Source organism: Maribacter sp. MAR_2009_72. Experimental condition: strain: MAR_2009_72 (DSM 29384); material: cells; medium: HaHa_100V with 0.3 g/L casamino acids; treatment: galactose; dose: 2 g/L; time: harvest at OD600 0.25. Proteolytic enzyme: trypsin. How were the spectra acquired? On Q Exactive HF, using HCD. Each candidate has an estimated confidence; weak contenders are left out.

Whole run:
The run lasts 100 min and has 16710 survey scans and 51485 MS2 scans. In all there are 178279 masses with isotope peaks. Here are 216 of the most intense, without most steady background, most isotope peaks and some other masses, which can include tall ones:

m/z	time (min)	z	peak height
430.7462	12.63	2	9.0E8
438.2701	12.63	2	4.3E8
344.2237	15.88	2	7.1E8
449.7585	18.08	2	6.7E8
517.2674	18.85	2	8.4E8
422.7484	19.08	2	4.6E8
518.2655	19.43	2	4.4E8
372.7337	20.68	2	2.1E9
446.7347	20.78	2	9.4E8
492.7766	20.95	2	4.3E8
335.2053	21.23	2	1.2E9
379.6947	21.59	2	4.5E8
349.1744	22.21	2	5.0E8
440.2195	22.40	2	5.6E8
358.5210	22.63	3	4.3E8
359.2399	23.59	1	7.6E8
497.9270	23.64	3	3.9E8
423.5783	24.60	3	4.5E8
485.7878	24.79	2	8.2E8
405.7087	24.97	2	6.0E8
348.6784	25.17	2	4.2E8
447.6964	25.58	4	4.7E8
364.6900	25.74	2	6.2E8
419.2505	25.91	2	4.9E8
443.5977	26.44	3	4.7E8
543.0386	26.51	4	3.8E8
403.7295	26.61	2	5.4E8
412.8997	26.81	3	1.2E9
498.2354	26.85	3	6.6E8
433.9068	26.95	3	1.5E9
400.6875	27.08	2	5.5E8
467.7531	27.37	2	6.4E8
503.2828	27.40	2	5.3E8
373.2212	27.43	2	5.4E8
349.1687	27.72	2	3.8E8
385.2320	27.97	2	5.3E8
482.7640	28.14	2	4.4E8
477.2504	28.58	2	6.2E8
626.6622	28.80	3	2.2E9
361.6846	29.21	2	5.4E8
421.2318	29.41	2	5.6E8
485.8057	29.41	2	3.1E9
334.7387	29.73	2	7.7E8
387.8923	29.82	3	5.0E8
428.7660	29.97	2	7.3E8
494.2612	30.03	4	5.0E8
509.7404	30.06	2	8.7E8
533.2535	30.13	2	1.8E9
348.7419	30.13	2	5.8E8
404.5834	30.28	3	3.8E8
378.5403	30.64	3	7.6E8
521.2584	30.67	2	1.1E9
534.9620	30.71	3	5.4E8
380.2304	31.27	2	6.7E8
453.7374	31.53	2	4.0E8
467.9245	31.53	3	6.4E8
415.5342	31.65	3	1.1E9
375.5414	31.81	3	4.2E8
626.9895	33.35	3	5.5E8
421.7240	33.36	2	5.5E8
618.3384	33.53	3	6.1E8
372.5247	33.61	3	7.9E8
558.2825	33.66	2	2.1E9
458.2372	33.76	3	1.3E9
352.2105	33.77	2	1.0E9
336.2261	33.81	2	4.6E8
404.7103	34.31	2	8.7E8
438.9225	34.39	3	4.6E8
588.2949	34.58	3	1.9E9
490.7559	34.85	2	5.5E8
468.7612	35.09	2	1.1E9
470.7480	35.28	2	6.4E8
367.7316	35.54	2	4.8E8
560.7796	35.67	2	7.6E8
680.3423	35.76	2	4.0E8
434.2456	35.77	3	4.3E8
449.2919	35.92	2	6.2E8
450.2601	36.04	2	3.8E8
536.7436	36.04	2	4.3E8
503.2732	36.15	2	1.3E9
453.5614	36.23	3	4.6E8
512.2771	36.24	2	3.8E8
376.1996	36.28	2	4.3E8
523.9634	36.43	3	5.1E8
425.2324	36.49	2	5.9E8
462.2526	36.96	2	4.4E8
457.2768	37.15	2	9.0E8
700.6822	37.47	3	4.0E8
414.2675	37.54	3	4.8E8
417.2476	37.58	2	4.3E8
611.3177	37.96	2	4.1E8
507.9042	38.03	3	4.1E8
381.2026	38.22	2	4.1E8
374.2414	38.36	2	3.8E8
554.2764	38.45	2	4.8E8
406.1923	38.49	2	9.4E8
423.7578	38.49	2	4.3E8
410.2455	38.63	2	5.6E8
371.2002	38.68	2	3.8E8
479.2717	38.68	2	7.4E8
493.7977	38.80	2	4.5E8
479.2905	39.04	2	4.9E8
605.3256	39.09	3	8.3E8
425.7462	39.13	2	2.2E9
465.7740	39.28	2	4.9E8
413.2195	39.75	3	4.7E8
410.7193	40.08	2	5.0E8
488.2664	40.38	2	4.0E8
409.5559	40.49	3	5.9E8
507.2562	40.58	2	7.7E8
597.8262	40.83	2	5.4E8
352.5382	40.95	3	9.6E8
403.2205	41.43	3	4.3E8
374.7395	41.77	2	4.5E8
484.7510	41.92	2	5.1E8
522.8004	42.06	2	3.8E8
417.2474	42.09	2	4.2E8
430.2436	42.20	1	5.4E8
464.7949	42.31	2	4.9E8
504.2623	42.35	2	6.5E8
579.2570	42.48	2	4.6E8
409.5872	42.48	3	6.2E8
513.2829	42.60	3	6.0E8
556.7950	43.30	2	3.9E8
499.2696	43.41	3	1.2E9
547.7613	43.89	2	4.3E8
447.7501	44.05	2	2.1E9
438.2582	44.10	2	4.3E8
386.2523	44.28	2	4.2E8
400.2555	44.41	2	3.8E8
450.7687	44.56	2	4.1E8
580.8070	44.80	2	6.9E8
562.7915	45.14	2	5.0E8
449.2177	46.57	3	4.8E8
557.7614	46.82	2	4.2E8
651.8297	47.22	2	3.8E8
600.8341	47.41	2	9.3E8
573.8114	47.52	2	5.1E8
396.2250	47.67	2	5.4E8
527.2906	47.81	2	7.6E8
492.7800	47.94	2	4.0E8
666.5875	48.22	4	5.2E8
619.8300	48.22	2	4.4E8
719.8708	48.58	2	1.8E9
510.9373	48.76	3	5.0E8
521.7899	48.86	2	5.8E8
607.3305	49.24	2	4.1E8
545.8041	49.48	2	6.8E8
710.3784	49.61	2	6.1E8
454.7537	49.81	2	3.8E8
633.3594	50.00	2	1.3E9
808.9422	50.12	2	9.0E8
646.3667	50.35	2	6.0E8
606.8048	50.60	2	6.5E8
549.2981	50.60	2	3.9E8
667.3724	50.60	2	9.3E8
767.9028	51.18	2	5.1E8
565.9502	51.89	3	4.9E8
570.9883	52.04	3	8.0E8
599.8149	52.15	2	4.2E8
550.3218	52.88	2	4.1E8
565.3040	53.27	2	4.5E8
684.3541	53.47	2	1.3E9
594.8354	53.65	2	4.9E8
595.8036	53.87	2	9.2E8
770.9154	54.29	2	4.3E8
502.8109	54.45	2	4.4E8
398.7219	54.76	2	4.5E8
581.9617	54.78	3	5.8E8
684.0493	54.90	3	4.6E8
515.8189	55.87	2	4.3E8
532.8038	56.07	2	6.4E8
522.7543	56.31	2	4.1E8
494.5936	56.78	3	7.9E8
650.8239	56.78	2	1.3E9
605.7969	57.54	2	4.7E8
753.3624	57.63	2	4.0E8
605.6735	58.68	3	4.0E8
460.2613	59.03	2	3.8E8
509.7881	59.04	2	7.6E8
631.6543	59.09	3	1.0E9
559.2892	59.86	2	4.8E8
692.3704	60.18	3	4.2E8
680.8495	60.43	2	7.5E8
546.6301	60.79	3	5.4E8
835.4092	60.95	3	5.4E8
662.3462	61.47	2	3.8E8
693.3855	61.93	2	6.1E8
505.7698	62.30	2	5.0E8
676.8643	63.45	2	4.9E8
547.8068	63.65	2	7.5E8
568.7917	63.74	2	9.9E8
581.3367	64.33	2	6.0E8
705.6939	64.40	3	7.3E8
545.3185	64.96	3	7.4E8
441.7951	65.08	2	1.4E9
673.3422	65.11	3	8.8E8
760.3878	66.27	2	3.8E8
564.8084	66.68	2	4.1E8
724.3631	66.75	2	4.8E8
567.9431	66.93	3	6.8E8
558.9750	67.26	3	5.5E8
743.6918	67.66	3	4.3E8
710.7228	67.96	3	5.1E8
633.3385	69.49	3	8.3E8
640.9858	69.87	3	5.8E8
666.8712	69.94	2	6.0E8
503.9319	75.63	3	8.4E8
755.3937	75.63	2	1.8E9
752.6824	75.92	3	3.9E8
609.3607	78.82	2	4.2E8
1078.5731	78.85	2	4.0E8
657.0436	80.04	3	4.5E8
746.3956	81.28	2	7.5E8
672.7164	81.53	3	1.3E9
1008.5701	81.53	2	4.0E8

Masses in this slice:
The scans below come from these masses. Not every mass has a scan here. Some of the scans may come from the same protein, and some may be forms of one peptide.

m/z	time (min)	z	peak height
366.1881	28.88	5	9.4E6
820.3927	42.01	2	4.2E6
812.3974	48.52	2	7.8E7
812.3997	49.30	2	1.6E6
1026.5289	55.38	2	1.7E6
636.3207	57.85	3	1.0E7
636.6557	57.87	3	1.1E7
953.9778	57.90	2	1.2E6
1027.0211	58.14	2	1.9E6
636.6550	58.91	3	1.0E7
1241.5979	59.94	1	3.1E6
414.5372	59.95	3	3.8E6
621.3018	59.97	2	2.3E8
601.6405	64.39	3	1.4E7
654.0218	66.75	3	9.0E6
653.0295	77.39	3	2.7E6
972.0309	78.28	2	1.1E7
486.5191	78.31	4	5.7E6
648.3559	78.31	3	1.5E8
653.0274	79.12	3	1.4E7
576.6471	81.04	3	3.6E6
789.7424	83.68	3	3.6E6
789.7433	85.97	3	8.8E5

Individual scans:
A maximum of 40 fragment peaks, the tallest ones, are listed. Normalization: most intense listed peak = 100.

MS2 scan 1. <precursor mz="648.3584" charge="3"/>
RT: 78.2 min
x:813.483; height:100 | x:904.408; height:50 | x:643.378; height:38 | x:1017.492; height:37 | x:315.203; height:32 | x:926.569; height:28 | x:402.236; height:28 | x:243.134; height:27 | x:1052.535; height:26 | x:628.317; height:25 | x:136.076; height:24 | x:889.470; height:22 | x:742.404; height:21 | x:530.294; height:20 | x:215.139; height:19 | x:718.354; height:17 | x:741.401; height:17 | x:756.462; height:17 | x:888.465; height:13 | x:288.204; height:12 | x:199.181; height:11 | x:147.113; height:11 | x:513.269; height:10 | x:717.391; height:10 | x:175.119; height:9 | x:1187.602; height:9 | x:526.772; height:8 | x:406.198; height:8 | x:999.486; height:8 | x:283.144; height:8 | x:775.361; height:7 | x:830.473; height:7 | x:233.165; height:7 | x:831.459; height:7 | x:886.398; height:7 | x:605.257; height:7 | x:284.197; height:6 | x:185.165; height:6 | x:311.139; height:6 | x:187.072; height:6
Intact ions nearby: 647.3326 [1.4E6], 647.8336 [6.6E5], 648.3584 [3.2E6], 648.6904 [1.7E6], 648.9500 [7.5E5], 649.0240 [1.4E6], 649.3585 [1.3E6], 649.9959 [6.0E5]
Likeliest peptide: SKEEMIGEIIGLLQSPAK
Confidence: secure
Marked peaks:
- y1, 147.113
- internal GE, 187.072
- internal EI-CO, 215.139
- internal EI, 243.134
- internal IIG, 284.197
- y3, 315.203
- y4, 402.236
- y5-NH3, 513.269
- y5, 530.294
- b5, 605.257
- y6, 643.378
- y7, 756.462
- b7, 775.361
- y8, 813.483
- b8-H2O, 886.398
- b8, 904.408
- y9, 926.569
- b9-H2O, 999.486
- b9, 1017.492
- b11, 1187.602

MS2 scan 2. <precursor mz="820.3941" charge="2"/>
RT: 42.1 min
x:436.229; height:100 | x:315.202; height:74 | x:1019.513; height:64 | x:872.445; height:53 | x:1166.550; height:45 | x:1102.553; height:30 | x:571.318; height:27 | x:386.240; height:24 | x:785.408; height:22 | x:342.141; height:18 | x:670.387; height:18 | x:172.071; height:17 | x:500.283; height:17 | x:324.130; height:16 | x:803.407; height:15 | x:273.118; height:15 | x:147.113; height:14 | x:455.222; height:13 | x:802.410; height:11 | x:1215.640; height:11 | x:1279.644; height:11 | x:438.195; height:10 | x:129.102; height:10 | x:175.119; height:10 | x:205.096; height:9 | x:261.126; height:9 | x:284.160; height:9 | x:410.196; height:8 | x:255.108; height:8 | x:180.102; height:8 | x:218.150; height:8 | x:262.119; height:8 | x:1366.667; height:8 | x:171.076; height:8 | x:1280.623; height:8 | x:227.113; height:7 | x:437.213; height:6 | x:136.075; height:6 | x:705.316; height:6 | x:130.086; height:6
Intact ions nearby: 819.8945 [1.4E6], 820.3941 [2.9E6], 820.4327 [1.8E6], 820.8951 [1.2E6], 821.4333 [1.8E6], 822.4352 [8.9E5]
Likeliest peptide: GNTSLM[Oxidation]FSDVANAPAK at M+1
Confidence: secure
Marked peaks:
- y1-H2O, 129.102
- y1-NH3, 130.086
- y1, 147.113
- b2, 172.071
- y2, 218.150
- b3-H2O, 255.108
- internal LM[Oxidation], 261.126
- b3, 273.118
- y3, 315.202
- b4-H2O, 342.141
- y4, 386.240
- b5-H2O, 455.222
- y5, 500.283
- y6, 571.318
- y7, 670.387
- y8, 785.408
- y9, 872.445
- y10, 1019.513
- y11-CH4SO, 1102.553
- y11, 1166.550
- y12-CH4SO, 1215.640
- y12, 1279.644
- y13, 1366.667

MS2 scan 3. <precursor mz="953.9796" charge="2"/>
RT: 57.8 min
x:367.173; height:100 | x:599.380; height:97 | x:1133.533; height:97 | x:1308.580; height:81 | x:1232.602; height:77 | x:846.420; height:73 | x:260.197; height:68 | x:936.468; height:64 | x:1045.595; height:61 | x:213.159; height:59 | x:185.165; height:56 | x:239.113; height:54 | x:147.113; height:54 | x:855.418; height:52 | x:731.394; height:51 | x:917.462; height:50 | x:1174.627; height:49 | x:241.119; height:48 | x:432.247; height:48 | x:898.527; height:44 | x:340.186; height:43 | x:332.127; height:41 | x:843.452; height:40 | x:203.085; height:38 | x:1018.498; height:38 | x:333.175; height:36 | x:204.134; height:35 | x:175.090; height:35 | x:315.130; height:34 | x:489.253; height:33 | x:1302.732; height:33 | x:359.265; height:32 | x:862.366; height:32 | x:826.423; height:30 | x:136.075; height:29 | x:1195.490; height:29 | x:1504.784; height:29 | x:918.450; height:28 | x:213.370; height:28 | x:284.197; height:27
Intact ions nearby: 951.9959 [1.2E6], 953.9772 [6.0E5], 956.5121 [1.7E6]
Likeliest peptide: LVAENFVDTADAEVVEGK at M+1
Confidence: probable
Marked peaks:
- y1, 147.113
- a2, 185.165
- y2, 204.134
- b2, 213.159
- b3, 284.197
- internal AEN, 315.130
- y3, 333.175
- y4, 432.247
- y7, 731.394
- y8, 846.420
- y9, 917.462
- y10, 1018.498
- y11, 1133.533
- y12, 1232.602

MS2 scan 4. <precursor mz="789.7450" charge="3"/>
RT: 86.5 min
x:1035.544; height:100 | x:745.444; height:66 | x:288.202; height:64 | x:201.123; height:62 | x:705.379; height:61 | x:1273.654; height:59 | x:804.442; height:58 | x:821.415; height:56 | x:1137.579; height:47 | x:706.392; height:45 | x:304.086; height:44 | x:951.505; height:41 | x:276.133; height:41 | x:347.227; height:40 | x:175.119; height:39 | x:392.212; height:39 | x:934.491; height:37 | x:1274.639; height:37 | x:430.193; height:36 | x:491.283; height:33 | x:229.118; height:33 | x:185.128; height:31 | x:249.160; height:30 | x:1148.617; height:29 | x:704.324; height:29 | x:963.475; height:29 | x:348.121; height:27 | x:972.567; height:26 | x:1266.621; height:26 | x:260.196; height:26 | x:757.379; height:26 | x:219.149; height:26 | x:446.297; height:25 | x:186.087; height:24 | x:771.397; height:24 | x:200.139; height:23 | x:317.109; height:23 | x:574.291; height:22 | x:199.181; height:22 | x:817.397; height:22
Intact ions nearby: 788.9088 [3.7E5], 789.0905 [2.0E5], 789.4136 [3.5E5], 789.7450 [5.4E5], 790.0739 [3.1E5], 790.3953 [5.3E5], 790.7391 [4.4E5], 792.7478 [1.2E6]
Likeliest peptide: GAFVEEAIYIGDENLDALVSIK at M+1
Confidence: probable
Marked peaks:
- y2, 260.196
- b3, 276.133
- y3, 347.227
- y4, 446.297
- b7, 704.324
- y7, 745.444
- b8, 817.397
- y9, 972.567
- y12, 1273.654

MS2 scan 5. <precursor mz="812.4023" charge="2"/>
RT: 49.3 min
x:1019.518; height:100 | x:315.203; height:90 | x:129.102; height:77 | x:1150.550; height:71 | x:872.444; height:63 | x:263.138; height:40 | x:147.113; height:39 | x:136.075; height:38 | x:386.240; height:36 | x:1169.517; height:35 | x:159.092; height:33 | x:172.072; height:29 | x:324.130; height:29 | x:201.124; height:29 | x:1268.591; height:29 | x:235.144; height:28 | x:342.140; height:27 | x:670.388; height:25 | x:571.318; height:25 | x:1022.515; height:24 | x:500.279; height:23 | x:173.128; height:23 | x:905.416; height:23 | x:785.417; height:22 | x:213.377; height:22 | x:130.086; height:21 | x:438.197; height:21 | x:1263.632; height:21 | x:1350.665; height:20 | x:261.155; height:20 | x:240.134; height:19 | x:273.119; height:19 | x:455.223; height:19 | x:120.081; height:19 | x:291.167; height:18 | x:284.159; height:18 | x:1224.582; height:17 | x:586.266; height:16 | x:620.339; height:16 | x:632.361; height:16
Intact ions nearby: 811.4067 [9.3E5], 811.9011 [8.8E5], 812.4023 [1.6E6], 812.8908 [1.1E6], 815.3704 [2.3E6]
Likeliest peptide: GNTSLMFSDVANAPAK at M+1
Confidence: secure
Marked peaks:
- imm. F, 120.081
- y1-H2O, 129.102
- y1-NH3, 130.086
- y1, 147.113
- b2, 172.072
- y2-NH3, 201.124
- internal APA, 240.134
- b3, 273.119
- y3, 315.203
- b4-H2O, 342.140
- y4, 386.240
- b5-H2O, 455.223
- y5, 500.279
- y6, 571.318
- b6-H2O, 586.266
- y7, 670.388
- y8, 785.417
- y9, 872.444
- y10, 1019.518
- y11, 1150.550
- y12, 1263.632
- y13, 1350.665

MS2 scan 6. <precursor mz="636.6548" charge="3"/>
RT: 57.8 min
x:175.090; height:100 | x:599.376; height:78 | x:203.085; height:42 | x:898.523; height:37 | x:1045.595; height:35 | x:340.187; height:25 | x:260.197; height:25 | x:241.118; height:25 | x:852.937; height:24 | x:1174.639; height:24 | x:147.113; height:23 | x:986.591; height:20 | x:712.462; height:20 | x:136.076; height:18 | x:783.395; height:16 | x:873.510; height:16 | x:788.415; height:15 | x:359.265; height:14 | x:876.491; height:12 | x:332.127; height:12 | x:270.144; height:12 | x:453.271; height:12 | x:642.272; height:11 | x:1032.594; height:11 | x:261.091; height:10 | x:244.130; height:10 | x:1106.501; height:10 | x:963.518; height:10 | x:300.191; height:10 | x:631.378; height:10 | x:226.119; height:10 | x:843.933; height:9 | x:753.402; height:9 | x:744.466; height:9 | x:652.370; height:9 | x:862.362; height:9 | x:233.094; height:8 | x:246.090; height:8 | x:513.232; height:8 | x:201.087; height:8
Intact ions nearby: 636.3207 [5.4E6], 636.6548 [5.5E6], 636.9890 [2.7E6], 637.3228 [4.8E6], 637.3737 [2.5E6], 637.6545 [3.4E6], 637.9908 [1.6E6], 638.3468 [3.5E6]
Likeliest peptide: AMEASEKEFGELPEVLK at M+1
Confidence: probable
Marked peaks:
- y1, 147.113
- a2, 175.090
- b2, 203.085
- y2, 260.197
- b3, 332.127
- internal ELP, 340.187
- y3, 359.265
- y14++, 788.415
- y15-H2O++, 843.933
- y15++, 852.937

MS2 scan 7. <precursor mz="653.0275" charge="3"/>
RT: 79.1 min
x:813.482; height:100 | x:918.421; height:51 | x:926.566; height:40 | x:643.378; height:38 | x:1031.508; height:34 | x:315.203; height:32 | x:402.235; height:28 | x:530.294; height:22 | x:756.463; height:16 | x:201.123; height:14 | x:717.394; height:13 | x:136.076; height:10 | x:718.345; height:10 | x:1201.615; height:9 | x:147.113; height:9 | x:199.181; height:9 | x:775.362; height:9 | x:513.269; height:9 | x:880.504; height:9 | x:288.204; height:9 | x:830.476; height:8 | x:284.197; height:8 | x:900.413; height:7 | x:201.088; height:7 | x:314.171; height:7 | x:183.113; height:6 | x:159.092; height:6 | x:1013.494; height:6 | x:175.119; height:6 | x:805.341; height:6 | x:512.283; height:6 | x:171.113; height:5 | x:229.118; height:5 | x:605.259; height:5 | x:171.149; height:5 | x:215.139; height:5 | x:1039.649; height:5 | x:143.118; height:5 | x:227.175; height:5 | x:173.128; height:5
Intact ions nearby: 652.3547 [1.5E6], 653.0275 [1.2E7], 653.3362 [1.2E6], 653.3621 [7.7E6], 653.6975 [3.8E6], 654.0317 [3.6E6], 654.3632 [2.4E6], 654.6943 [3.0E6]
Against scan 1, the neutral mass is about 14.01 Da heavier. The peaks in common include that scan's y1, y3, y4, y5, y6, y7, y8 and y9. Shifted by that mass: scan 1's b8 to 918.421, b9 to 1031.508, b11 to 1201.615.
Likeliest peptide: SKEEMIGE[Methyl]IIGLLQSPAK
Confidence: probable
Marked peaks:
- internal IG-CO, 143.118
- y1, 147.113
- internal IG, 171.113
- internal II-CO, 199.181
- internal GE[Methyl], 201.088
- y2-NH3, 201.123
- internal II, 227.175
- internal IIG, 284.197
- internal IGE[Methyl], 314.171
- y3, 315.203
- y4, 402.235
- y5-H2O, 512.283
- y5-NH3, 513.269
- y5, 530.294
- b5, 605.259
- y6, 643.378
- b6, 718.345
- y7, 756.463
- b7, 775.362
- y8, 813.482
- b8-H2O, 900.413
- b8, 918.421
- y9, 926.566
- b9-H2O, 1013.494
- b9, 1031.508
- y10, 1039.649
- b11, 1201.615

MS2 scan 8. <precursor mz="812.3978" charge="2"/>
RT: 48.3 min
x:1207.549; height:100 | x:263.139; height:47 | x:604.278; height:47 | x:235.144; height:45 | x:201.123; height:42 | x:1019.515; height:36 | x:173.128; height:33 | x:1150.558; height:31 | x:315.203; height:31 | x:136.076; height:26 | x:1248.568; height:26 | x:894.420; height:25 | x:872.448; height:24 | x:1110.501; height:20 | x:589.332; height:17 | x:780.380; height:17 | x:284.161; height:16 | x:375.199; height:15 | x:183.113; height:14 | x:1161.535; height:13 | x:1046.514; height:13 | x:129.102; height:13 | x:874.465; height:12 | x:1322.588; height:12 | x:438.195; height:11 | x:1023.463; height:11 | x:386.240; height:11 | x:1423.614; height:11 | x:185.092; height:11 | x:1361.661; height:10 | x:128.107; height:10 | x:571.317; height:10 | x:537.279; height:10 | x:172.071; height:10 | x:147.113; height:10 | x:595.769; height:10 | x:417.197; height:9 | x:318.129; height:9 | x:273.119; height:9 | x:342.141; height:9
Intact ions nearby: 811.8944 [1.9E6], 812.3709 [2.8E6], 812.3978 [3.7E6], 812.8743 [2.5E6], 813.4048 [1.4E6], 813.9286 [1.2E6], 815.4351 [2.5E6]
Likeliest peptide: GNTSLMFSDVANAPAK at M+1
Confidence: secure
Marked peaks:
- y1-H2O, 129.102
- y1, 147.113
- b2, 172.071
- y2-NH3, 201.123
- b3, 273.119
- y3, 315.203
- b4-H2O, 342.141
- y4, 386.240
- y6, 571.317
- b6, 604.278
- y9, 872.448
- y10, 1019.515
- y11, 1150.558

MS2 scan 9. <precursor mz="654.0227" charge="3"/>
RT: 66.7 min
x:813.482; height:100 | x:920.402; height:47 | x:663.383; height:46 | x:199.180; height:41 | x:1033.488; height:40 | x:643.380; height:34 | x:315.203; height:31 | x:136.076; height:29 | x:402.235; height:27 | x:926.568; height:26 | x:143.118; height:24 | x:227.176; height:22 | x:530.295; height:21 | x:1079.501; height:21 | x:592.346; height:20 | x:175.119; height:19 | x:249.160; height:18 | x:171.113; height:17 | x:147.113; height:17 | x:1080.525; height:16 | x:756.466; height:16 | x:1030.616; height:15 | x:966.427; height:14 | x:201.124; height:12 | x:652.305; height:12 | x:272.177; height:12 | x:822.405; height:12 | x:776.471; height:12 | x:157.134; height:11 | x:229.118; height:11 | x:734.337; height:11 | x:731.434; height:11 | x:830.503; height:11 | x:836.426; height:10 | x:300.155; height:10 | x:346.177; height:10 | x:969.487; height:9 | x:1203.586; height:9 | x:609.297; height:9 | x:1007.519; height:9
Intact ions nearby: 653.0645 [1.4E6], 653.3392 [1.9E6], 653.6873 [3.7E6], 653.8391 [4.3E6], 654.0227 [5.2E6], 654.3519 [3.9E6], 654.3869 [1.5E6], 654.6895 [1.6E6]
Likeliest peptide: SKEEM[Oxidation]IGEIIGLLQSPAK at M+1
Confidence: secure
Marked peaks:
- internal IG-CO, 143.118
- y1, 147.113
- internal IG, 171.113
- internal II-CO, 199.180
- y2-NH3, 201.124
- internal II, 227.176
- internal IGE, 300.155
- y3, 315.203
- y4, 402.235
- y5, 530.295
- y6, 643.380
- b6, 734.337
- y7, 756.466
- y8, 813.482
- b8, 920.402
- y9, 926.568
- b9-CH4SO, 969.487
- b9, 1033.488
- b11, 1203.586

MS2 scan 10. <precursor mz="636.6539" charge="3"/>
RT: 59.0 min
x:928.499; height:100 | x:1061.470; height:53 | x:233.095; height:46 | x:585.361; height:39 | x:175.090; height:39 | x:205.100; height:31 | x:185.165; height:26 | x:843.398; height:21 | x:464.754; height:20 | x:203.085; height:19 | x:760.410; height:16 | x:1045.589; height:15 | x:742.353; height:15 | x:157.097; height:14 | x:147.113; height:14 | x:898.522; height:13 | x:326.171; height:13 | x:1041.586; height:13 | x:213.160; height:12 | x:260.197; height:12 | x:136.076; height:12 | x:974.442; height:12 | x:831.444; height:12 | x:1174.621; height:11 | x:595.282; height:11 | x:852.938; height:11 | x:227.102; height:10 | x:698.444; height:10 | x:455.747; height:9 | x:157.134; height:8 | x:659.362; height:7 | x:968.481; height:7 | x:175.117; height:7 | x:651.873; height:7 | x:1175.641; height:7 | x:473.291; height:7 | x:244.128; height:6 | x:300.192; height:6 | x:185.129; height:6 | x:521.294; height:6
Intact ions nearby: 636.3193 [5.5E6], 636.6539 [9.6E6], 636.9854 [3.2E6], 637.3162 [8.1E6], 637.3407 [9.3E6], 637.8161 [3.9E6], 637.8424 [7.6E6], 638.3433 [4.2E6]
Likeliest peptide: AMEASEKEFGELPEVLK at M+1
Confidence: probable
Marked peaks:
- y1, 147.113
- a2, 175.090
- b2, 203.085
- y2, 260.197
- internal PEV, 326.171
- y5, 585.361
- y6, 698.444
- y15++, 852.938

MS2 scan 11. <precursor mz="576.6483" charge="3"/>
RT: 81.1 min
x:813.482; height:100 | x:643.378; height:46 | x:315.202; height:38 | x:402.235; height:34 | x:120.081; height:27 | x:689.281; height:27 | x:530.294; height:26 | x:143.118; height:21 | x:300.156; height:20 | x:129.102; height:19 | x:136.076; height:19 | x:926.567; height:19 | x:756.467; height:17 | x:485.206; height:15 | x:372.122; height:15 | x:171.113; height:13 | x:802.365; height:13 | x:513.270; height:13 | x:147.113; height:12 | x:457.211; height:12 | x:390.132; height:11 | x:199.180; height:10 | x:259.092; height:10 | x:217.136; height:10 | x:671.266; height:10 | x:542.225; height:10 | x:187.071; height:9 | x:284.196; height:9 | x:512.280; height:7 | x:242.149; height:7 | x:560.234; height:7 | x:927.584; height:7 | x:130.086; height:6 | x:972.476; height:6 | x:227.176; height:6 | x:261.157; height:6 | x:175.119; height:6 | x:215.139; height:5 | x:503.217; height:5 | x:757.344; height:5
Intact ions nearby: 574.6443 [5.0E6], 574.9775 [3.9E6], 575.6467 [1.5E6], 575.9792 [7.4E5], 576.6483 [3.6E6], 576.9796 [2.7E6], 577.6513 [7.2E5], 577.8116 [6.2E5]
Against scan 1, this peptide measures about 215.13 Da lighter. Shared peaks include scan 1's y1, y3, y4, y5, y6, y7, y8 and y9. Moved by the same mass: that scan's b5 to 390.132 (b3 here), b7 to 560.234 (b5 here), b8 to 689.281 (b6 here), b9 to 802.365 (b7 here), b11 to 972.476 (b9 here).
Likeliest peptide: EEMIGEIIGLLQSPAK
Confidence: secure
Marked peaks:
- y1-H2O, 129.102
- y1-NH3, 130.086
- internal IG-CO, 143.118
- y1, 147.113
- internal IG, 171.113
- internal GE, 187.071
- internal II-CO, 199.180
- internal II, 227.176
- internal LQ, 242.149
- b2, 259.092
- internal IIG, 284.196
- internal IGE, 300.156
- y3, 315.202
- b3-H2O, 372.122
- b3, 390.132
- y4, 402.235
- b4-H2O, 485.206
- b4, 503.217
- y5-H2O, 512.280
- y5-NH3, 513.270
- y5, 530.294
- b5-H2O, 542.225
- b5, 560.234
- y6, 643.378
- b6-H2O, 671.266
- b6, 689.281
- y7, 756.467
- b7, 802.365
- y8, 813.482
- y9, 926.567
- b9, 972.476

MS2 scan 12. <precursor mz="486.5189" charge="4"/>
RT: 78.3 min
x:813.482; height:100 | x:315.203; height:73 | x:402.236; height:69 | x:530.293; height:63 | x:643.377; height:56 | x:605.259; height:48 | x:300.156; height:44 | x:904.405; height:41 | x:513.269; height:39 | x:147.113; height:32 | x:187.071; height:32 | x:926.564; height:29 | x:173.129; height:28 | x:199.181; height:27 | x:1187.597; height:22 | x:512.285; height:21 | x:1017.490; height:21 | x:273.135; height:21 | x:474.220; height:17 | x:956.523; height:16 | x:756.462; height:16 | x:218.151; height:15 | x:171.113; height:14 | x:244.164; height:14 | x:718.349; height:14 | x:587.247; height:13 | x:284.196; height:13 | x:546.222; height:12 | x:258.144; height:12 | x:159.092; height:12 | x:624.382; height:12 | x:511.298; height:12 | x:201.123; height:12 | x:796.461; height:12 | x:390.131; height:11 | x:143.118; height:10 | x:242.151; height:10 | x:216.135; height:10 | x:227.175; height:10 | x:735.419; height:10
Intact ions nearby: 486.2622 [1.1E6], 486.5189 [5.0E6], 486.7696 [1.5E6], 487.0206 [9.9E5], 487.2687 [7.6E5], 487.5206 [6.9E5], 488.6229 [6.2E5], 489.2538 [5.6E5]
Same neutral mass as scan 1, at another charge and at about the same time. The peaks in common include that scan's y1, y3, y4, y5, y6, y7, y8 and y9.
Likeliest peptide: SKEEMIGEIIGLLQSPAK
Confidence: secure
Marked peaks:
- internal IG-CO, 143.118
- y1, 147.113
- internal IG, 171.113
- internal GE, 187.071
- internal II-CO, 199.181
- y2-NH3, 201.123
- b2, 216.135
- y2, 218.151
- internal II, 227.175
- internal LQ, 242.151
- internal KE, 258.144
- internal IIG, 284.196
- internal IGE, 300.156
- y3, 315.203
- internal EEM, 390.131
- y4, 402.236
- b4, 474.220
- y5-H2O, 512.285
- y5-NH3, 513.269
- y5, 530.293
- b5-H2O, 587.247
- b5, 605.259
- y6, 643.377
- b6, 718.349
- y14++, 735.419
- y7, 756.462
- y8-NH3, 796.461
- y8, 813.482
- b8, 904.405
- y9, 926.564
- b9, 1017.490
- b11, 1187.597

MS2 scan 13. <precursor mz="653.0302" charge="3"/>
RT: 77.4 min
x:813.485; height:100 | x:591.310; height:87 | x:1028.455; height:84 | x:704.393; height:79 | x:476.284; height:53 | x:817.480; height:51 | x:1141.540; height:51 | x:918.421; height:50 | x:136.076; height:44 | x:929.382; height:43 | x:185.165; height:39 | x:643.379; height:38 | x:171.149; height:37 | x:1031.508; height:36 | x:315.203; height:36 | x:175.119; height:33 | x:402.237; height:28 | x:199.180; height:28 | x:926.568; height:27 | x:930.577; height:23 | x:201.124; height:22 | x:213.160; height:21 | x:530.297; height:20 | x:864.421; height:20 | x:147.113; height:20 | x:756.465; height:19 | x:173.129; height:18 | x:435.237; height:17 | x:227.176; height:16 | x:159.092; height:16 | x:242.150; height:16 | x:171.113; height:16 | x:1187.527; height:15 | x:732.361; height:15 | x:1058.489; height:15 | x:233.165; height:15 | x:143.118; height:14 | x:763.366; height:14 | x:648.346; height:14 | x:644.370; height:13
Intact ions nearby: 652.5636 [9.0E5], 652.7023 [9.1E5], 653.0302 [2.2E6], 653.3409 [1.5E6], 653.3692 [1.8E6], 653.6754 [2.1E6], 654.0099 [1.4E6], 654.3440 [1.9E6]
Likeliest peptide: SKE[Methyl]EMIGEIIGLLQSPAK
Confidence: uncertain
Also possible: SKEE[Methyl]MIGEIIGLLQSPAK [uncertain]
These differ only in where the modification sits.
Marked peaks under the best match:
- y1, 147.113
- y2-NH3, 201.124
- y3, 315.203
- y4, 402.237
- y5, 530.297
- y6, 643.379
- b6, 732.361
- y7, 756.465
- y8, 813.485
- b8, 918.421
- y9, 926.568
- b9, 1031.508

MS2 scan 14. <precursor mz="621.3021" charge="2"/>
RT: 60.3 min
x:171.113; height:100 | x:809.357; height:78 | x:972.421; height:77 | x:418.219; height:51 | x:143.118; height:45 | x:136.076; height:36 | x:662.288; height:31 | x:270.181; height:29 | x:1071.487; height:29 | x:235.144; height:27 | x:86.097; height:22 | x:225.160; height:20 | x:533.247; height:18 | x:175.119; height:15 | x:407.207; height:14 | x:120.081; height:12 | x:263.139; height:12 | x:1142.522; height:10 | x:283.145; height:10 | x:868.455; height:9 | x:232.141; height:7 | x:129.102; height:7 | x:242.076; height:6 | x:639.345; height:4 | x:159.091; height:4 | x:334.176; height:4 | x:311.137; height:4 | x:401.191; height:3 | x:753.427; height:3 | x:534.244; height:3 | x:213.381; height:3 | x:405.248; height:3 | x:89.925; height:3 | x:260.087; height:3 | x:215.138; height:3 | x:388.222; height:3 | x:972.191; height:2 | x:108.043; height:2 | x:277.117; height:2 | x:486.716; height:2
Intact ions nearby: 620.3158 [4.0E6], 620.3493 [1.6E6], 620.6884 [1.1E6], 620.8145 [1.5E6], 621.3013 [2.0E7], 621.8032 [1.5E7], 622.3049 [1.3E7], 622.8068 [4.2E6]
Likeliest peptide: VAVYFEDWGR
Confidence: secure
Marked peaks:
- imm. F, 120.081
- imm. Y, 136.076
- a2, 143.118
- imm. W, 159.091
- b2, 171.113
- y1, 175.119
- y2, 232.141
- internal VY-CO, 235.144
- internal VY, 263.139
- b3, 270.181
- internal FE, 277.117
- internal YF-CO, 283.145
- internal YF, 311.137
- internal AVY, 334.176
- y3-NH3, 401.191
- y3, 418.219
- y7++, 486.716
- y4, 533.247
- y5, 662.288
- y6, 809.357
- y7, 972.421
- y8, 1071.487
- y9, 1142.522

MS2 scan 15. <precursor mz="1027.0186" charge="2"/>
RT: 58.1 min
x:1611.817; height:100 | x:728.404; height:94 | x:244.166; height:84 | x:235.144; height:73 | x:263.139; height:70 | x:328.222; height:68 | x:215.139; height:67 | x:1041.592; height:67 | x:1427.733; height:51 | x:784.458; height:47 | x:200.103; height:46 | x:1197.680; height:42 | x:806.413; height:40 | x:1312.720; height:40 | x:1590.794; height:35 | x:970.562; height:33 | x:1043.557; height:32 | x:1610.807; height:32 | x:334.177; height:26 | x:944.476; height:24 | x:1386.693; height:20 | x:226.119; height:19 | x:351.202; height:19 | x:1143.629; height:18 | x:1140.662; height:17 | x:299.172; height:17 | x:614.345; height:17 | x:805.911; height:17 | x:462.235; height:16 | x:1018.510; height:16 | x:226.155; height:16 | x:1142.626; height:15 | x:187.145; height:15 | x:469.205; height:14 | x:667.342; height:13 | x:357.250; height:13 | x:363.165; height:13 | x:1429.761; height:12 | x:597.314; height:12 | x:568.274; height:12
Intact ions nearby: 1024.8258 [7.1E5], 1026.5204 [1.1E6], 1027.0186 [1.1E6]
Likeliest peptide: YVAQYDN[Deamidated]GVASVGLQEIPK at M+1
Confidence: probable
Marked peaks:
- internal AQ, 200.103
- y2-H2O, 226.155
- a2, 235.144
- y2, 244.166
- b2, 263.139
- internal VAQ, 299.172
- b3, 334.177
- y3, 357.250
- internal AQY, 363.165
- b4, 462.235
- y5, 614.345
- y7, 784.458
- y9, 970.562
- y10, 1041.592
- y11, 1140.662
- y12, 1197.680
- y13, 1312.720
- y14, 1427.733
- y15, 1590.794

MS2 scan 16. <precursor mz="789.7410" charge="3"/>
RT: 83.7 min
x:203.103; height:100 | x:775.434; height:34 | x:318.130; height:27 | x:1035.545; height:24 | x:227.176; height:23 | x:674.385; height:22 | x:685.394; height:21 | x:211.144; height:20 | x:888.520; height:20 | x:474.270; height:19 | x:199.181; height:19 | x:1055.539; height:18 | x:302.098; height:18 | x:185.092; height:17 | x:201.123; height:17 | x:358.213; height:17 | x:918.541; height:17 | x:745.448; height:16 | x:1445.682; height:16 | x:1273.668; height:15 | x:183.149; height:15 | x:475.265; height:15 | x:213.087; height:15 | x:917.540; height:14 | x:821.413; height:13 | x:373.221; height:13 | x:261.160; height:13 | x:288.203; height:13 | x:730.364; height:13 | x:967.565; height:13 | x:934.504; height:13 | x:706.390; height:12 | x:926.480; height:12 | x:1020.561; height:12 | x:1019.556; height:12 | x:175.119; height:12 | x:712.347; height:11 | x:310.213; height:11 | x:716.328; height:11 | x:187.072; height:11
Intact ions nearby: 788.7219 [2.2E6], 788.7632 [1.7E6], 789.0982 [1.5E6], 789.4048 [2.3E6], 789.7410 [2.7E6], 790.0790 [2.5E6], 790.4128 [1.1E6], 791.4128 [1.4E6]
Likeliest peptide: GAFVEEAIYIGDENLDALVSIK at M+1
Confidence: uncertain
Marked peaks:
- y7++, 373.221
- y7, 745.448
- y12, 1273.668

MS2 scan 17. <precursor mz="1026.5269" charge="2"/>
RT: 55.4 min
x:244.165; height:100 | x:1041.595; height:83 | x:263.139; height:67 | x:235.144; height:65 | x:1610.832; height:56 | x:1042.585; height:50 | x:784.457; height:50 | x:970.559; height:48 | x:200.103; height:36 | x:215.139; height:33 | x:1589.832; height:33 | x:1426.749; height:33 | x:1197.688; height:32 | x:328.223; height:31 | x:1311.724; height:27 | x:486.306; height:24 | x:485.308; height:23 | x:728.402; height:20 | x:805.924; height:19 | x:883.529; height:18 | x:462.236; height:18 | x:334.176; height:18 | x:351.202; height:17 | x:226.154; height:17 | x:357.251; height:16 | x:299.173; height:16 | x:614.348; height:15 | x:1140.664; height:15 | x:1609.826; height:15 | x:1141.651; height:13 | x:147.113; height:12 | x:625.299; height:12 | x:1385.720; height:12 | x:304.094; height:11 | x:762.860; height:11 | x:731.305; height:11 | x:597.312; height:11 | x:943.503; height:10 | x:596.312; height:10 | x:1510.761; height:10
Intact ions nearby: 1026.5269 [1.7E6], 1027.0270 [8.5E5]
Likeliest peptide: YVAQYDNGVASVGLQEIPK at M+1
Confidence: secure
Marked peaks:
- y1, 147.113
- internal AQ, 200.103
- y2-H2O, 226.154
- a2, 235.144
- y2, 244.165
- b2, 263.139
- internal VAQ, 299.173
- b3, 334.176
- y3, 357.251
- b4, 462.236
- y5, 614.348
- b5, 625.299
- y7, 784.457
- y8, 883.529
- y9, 970.559
- y10, 1041.595
- y11, 1140.664
- y12, 1197.688
- y13, 1311.724
- y14, 1426.749
- y15, 1589.832

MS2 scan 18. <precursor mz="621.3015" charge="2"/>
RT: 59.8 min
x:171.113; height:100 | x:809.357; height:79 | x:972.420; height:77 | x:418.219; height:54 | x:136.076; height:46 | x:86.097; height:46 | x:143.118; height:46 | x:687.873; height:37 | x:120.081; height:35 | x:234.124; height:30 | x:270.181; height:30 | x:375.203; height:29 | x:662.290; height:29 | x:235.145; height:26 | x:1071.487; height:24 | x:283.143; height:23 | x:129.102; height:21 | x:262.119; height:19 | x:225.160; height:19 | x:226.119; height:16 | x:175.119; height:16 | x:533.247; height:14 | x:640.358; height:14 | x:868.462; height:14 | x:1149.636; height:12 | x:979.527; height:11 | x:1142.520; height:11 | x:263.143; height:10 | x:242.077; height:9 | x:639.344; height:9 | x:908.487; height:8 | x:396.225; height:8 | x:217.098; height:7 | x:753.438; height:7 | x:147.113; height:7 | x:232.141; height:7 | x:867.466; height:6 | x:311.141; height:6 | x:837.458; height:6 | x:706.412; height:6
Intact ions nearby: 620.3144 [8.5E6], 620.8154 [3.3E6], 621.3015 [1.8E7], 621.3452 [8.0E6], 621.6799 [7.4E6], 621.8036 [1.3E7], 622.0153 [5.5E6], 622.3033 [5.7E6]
The same precursor as scan 14. Shared peaks include that scan's y2, y3, y4, y5, y6, y7, y8 and y9.
Likeliest peptide: VAVYFEDWGR
Confidence: secure
Marked peaks:
- imm. F, 120.081
- imm. Y, 136.076
- a2, 143.118
- b2, 171.113
- y1, 175.119
- y2, 232.141
- b3, 270.181
- internal YF-CO, 283.143
- internal YF, 311.141
- y3, 418.219
- y4, 533.247
- y5, 662.290
- y6, 809.357
- y7, 972.420
- y8, 1071.487
- y9, 1142.520
Probably mixed in: NFLIPQGLAAMATTSAKK, charge 3, m/z 621.35; its peaks: y1 147.113, b2 262.119, b3 375.203, y7 706.412, y9 908.487, y10 979.527, y12 1149.636

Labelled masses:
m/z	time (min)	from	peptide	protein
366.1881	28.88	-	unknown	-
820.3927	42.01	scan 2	GNTSLM[Oxidation]FSDVANAPAK at M+1	rplJ
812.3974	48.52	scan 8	GNTSLMFSDVANAPAK at M+1	rplJ
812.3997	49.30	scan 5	GNTSLMFSDVANAPAK at M+1	rplJ
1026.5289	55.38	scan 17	YVAQYDNGVASVGLQEIPK at M+1	-
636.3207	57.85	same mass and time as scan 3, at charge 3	LVAENFVDTADAEVVEGK at M+1	-
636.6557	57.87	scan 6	AMEASEKEFGELPEVLK at M+1	a variant or close relative of rplJ
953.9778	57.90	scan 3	LVAENFVDTADAEVVEGK at M+1	-
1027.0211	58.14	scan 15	YVAQYDN[Deamidated]GVASVGLQEIPK at M+1	-
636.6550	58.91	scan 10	AMEASEKEFGELPEVLK at M+1	a variant or close relative of rplJ
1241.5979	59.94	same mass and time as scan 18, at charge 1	VAVYFEDWGR	-
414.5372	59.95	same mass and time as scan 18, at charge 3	VAVYFEDWGR	-
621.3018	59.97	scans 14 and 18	VAVYFEDWGR	-
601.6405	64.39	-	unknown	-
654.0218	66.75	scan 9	SKEEM[Oxidation]IGEIIGLLQSPAK at M+1	rplJ
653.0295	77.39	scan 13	SKE[Methyl]EMIGEIIGLLQSPAK (site uncertain)	rplJ
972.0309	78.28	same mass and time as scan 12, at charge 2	SKEEMIGEIIGLLQSPAK	rplJ
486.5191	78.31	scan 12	SKEEMIGEIIGLLQSPAK	rplJ
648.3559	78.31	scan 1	SKEEMIGEIIGLLQSPAK	rplJ
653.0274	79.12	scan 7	SKEEMIGE[Methyl]IIGLLQSPAK	rplJ
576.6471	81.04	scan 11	EEMIGEIIGLLQSPAK	rplJ
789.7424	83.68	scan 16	GAFVEEAIYIGDENLDALVSIK at M+1 (only a guess)	rplJ, if the peptide is right
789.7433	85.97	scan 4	GAFVEEAIYIGDENLDALVSIK at M+1	rplJ

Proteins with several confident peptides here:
- Scans 1, 2, 4, 5, 6, 7, 8, 9, 10, 11, 12 and 13: 5 peptides of Large ribosomal subunit protein uL10 (rplJ, A0A1H4J7L8, Maribacter dokdonensis) or of its close relatives. Scan 16 may belong here too.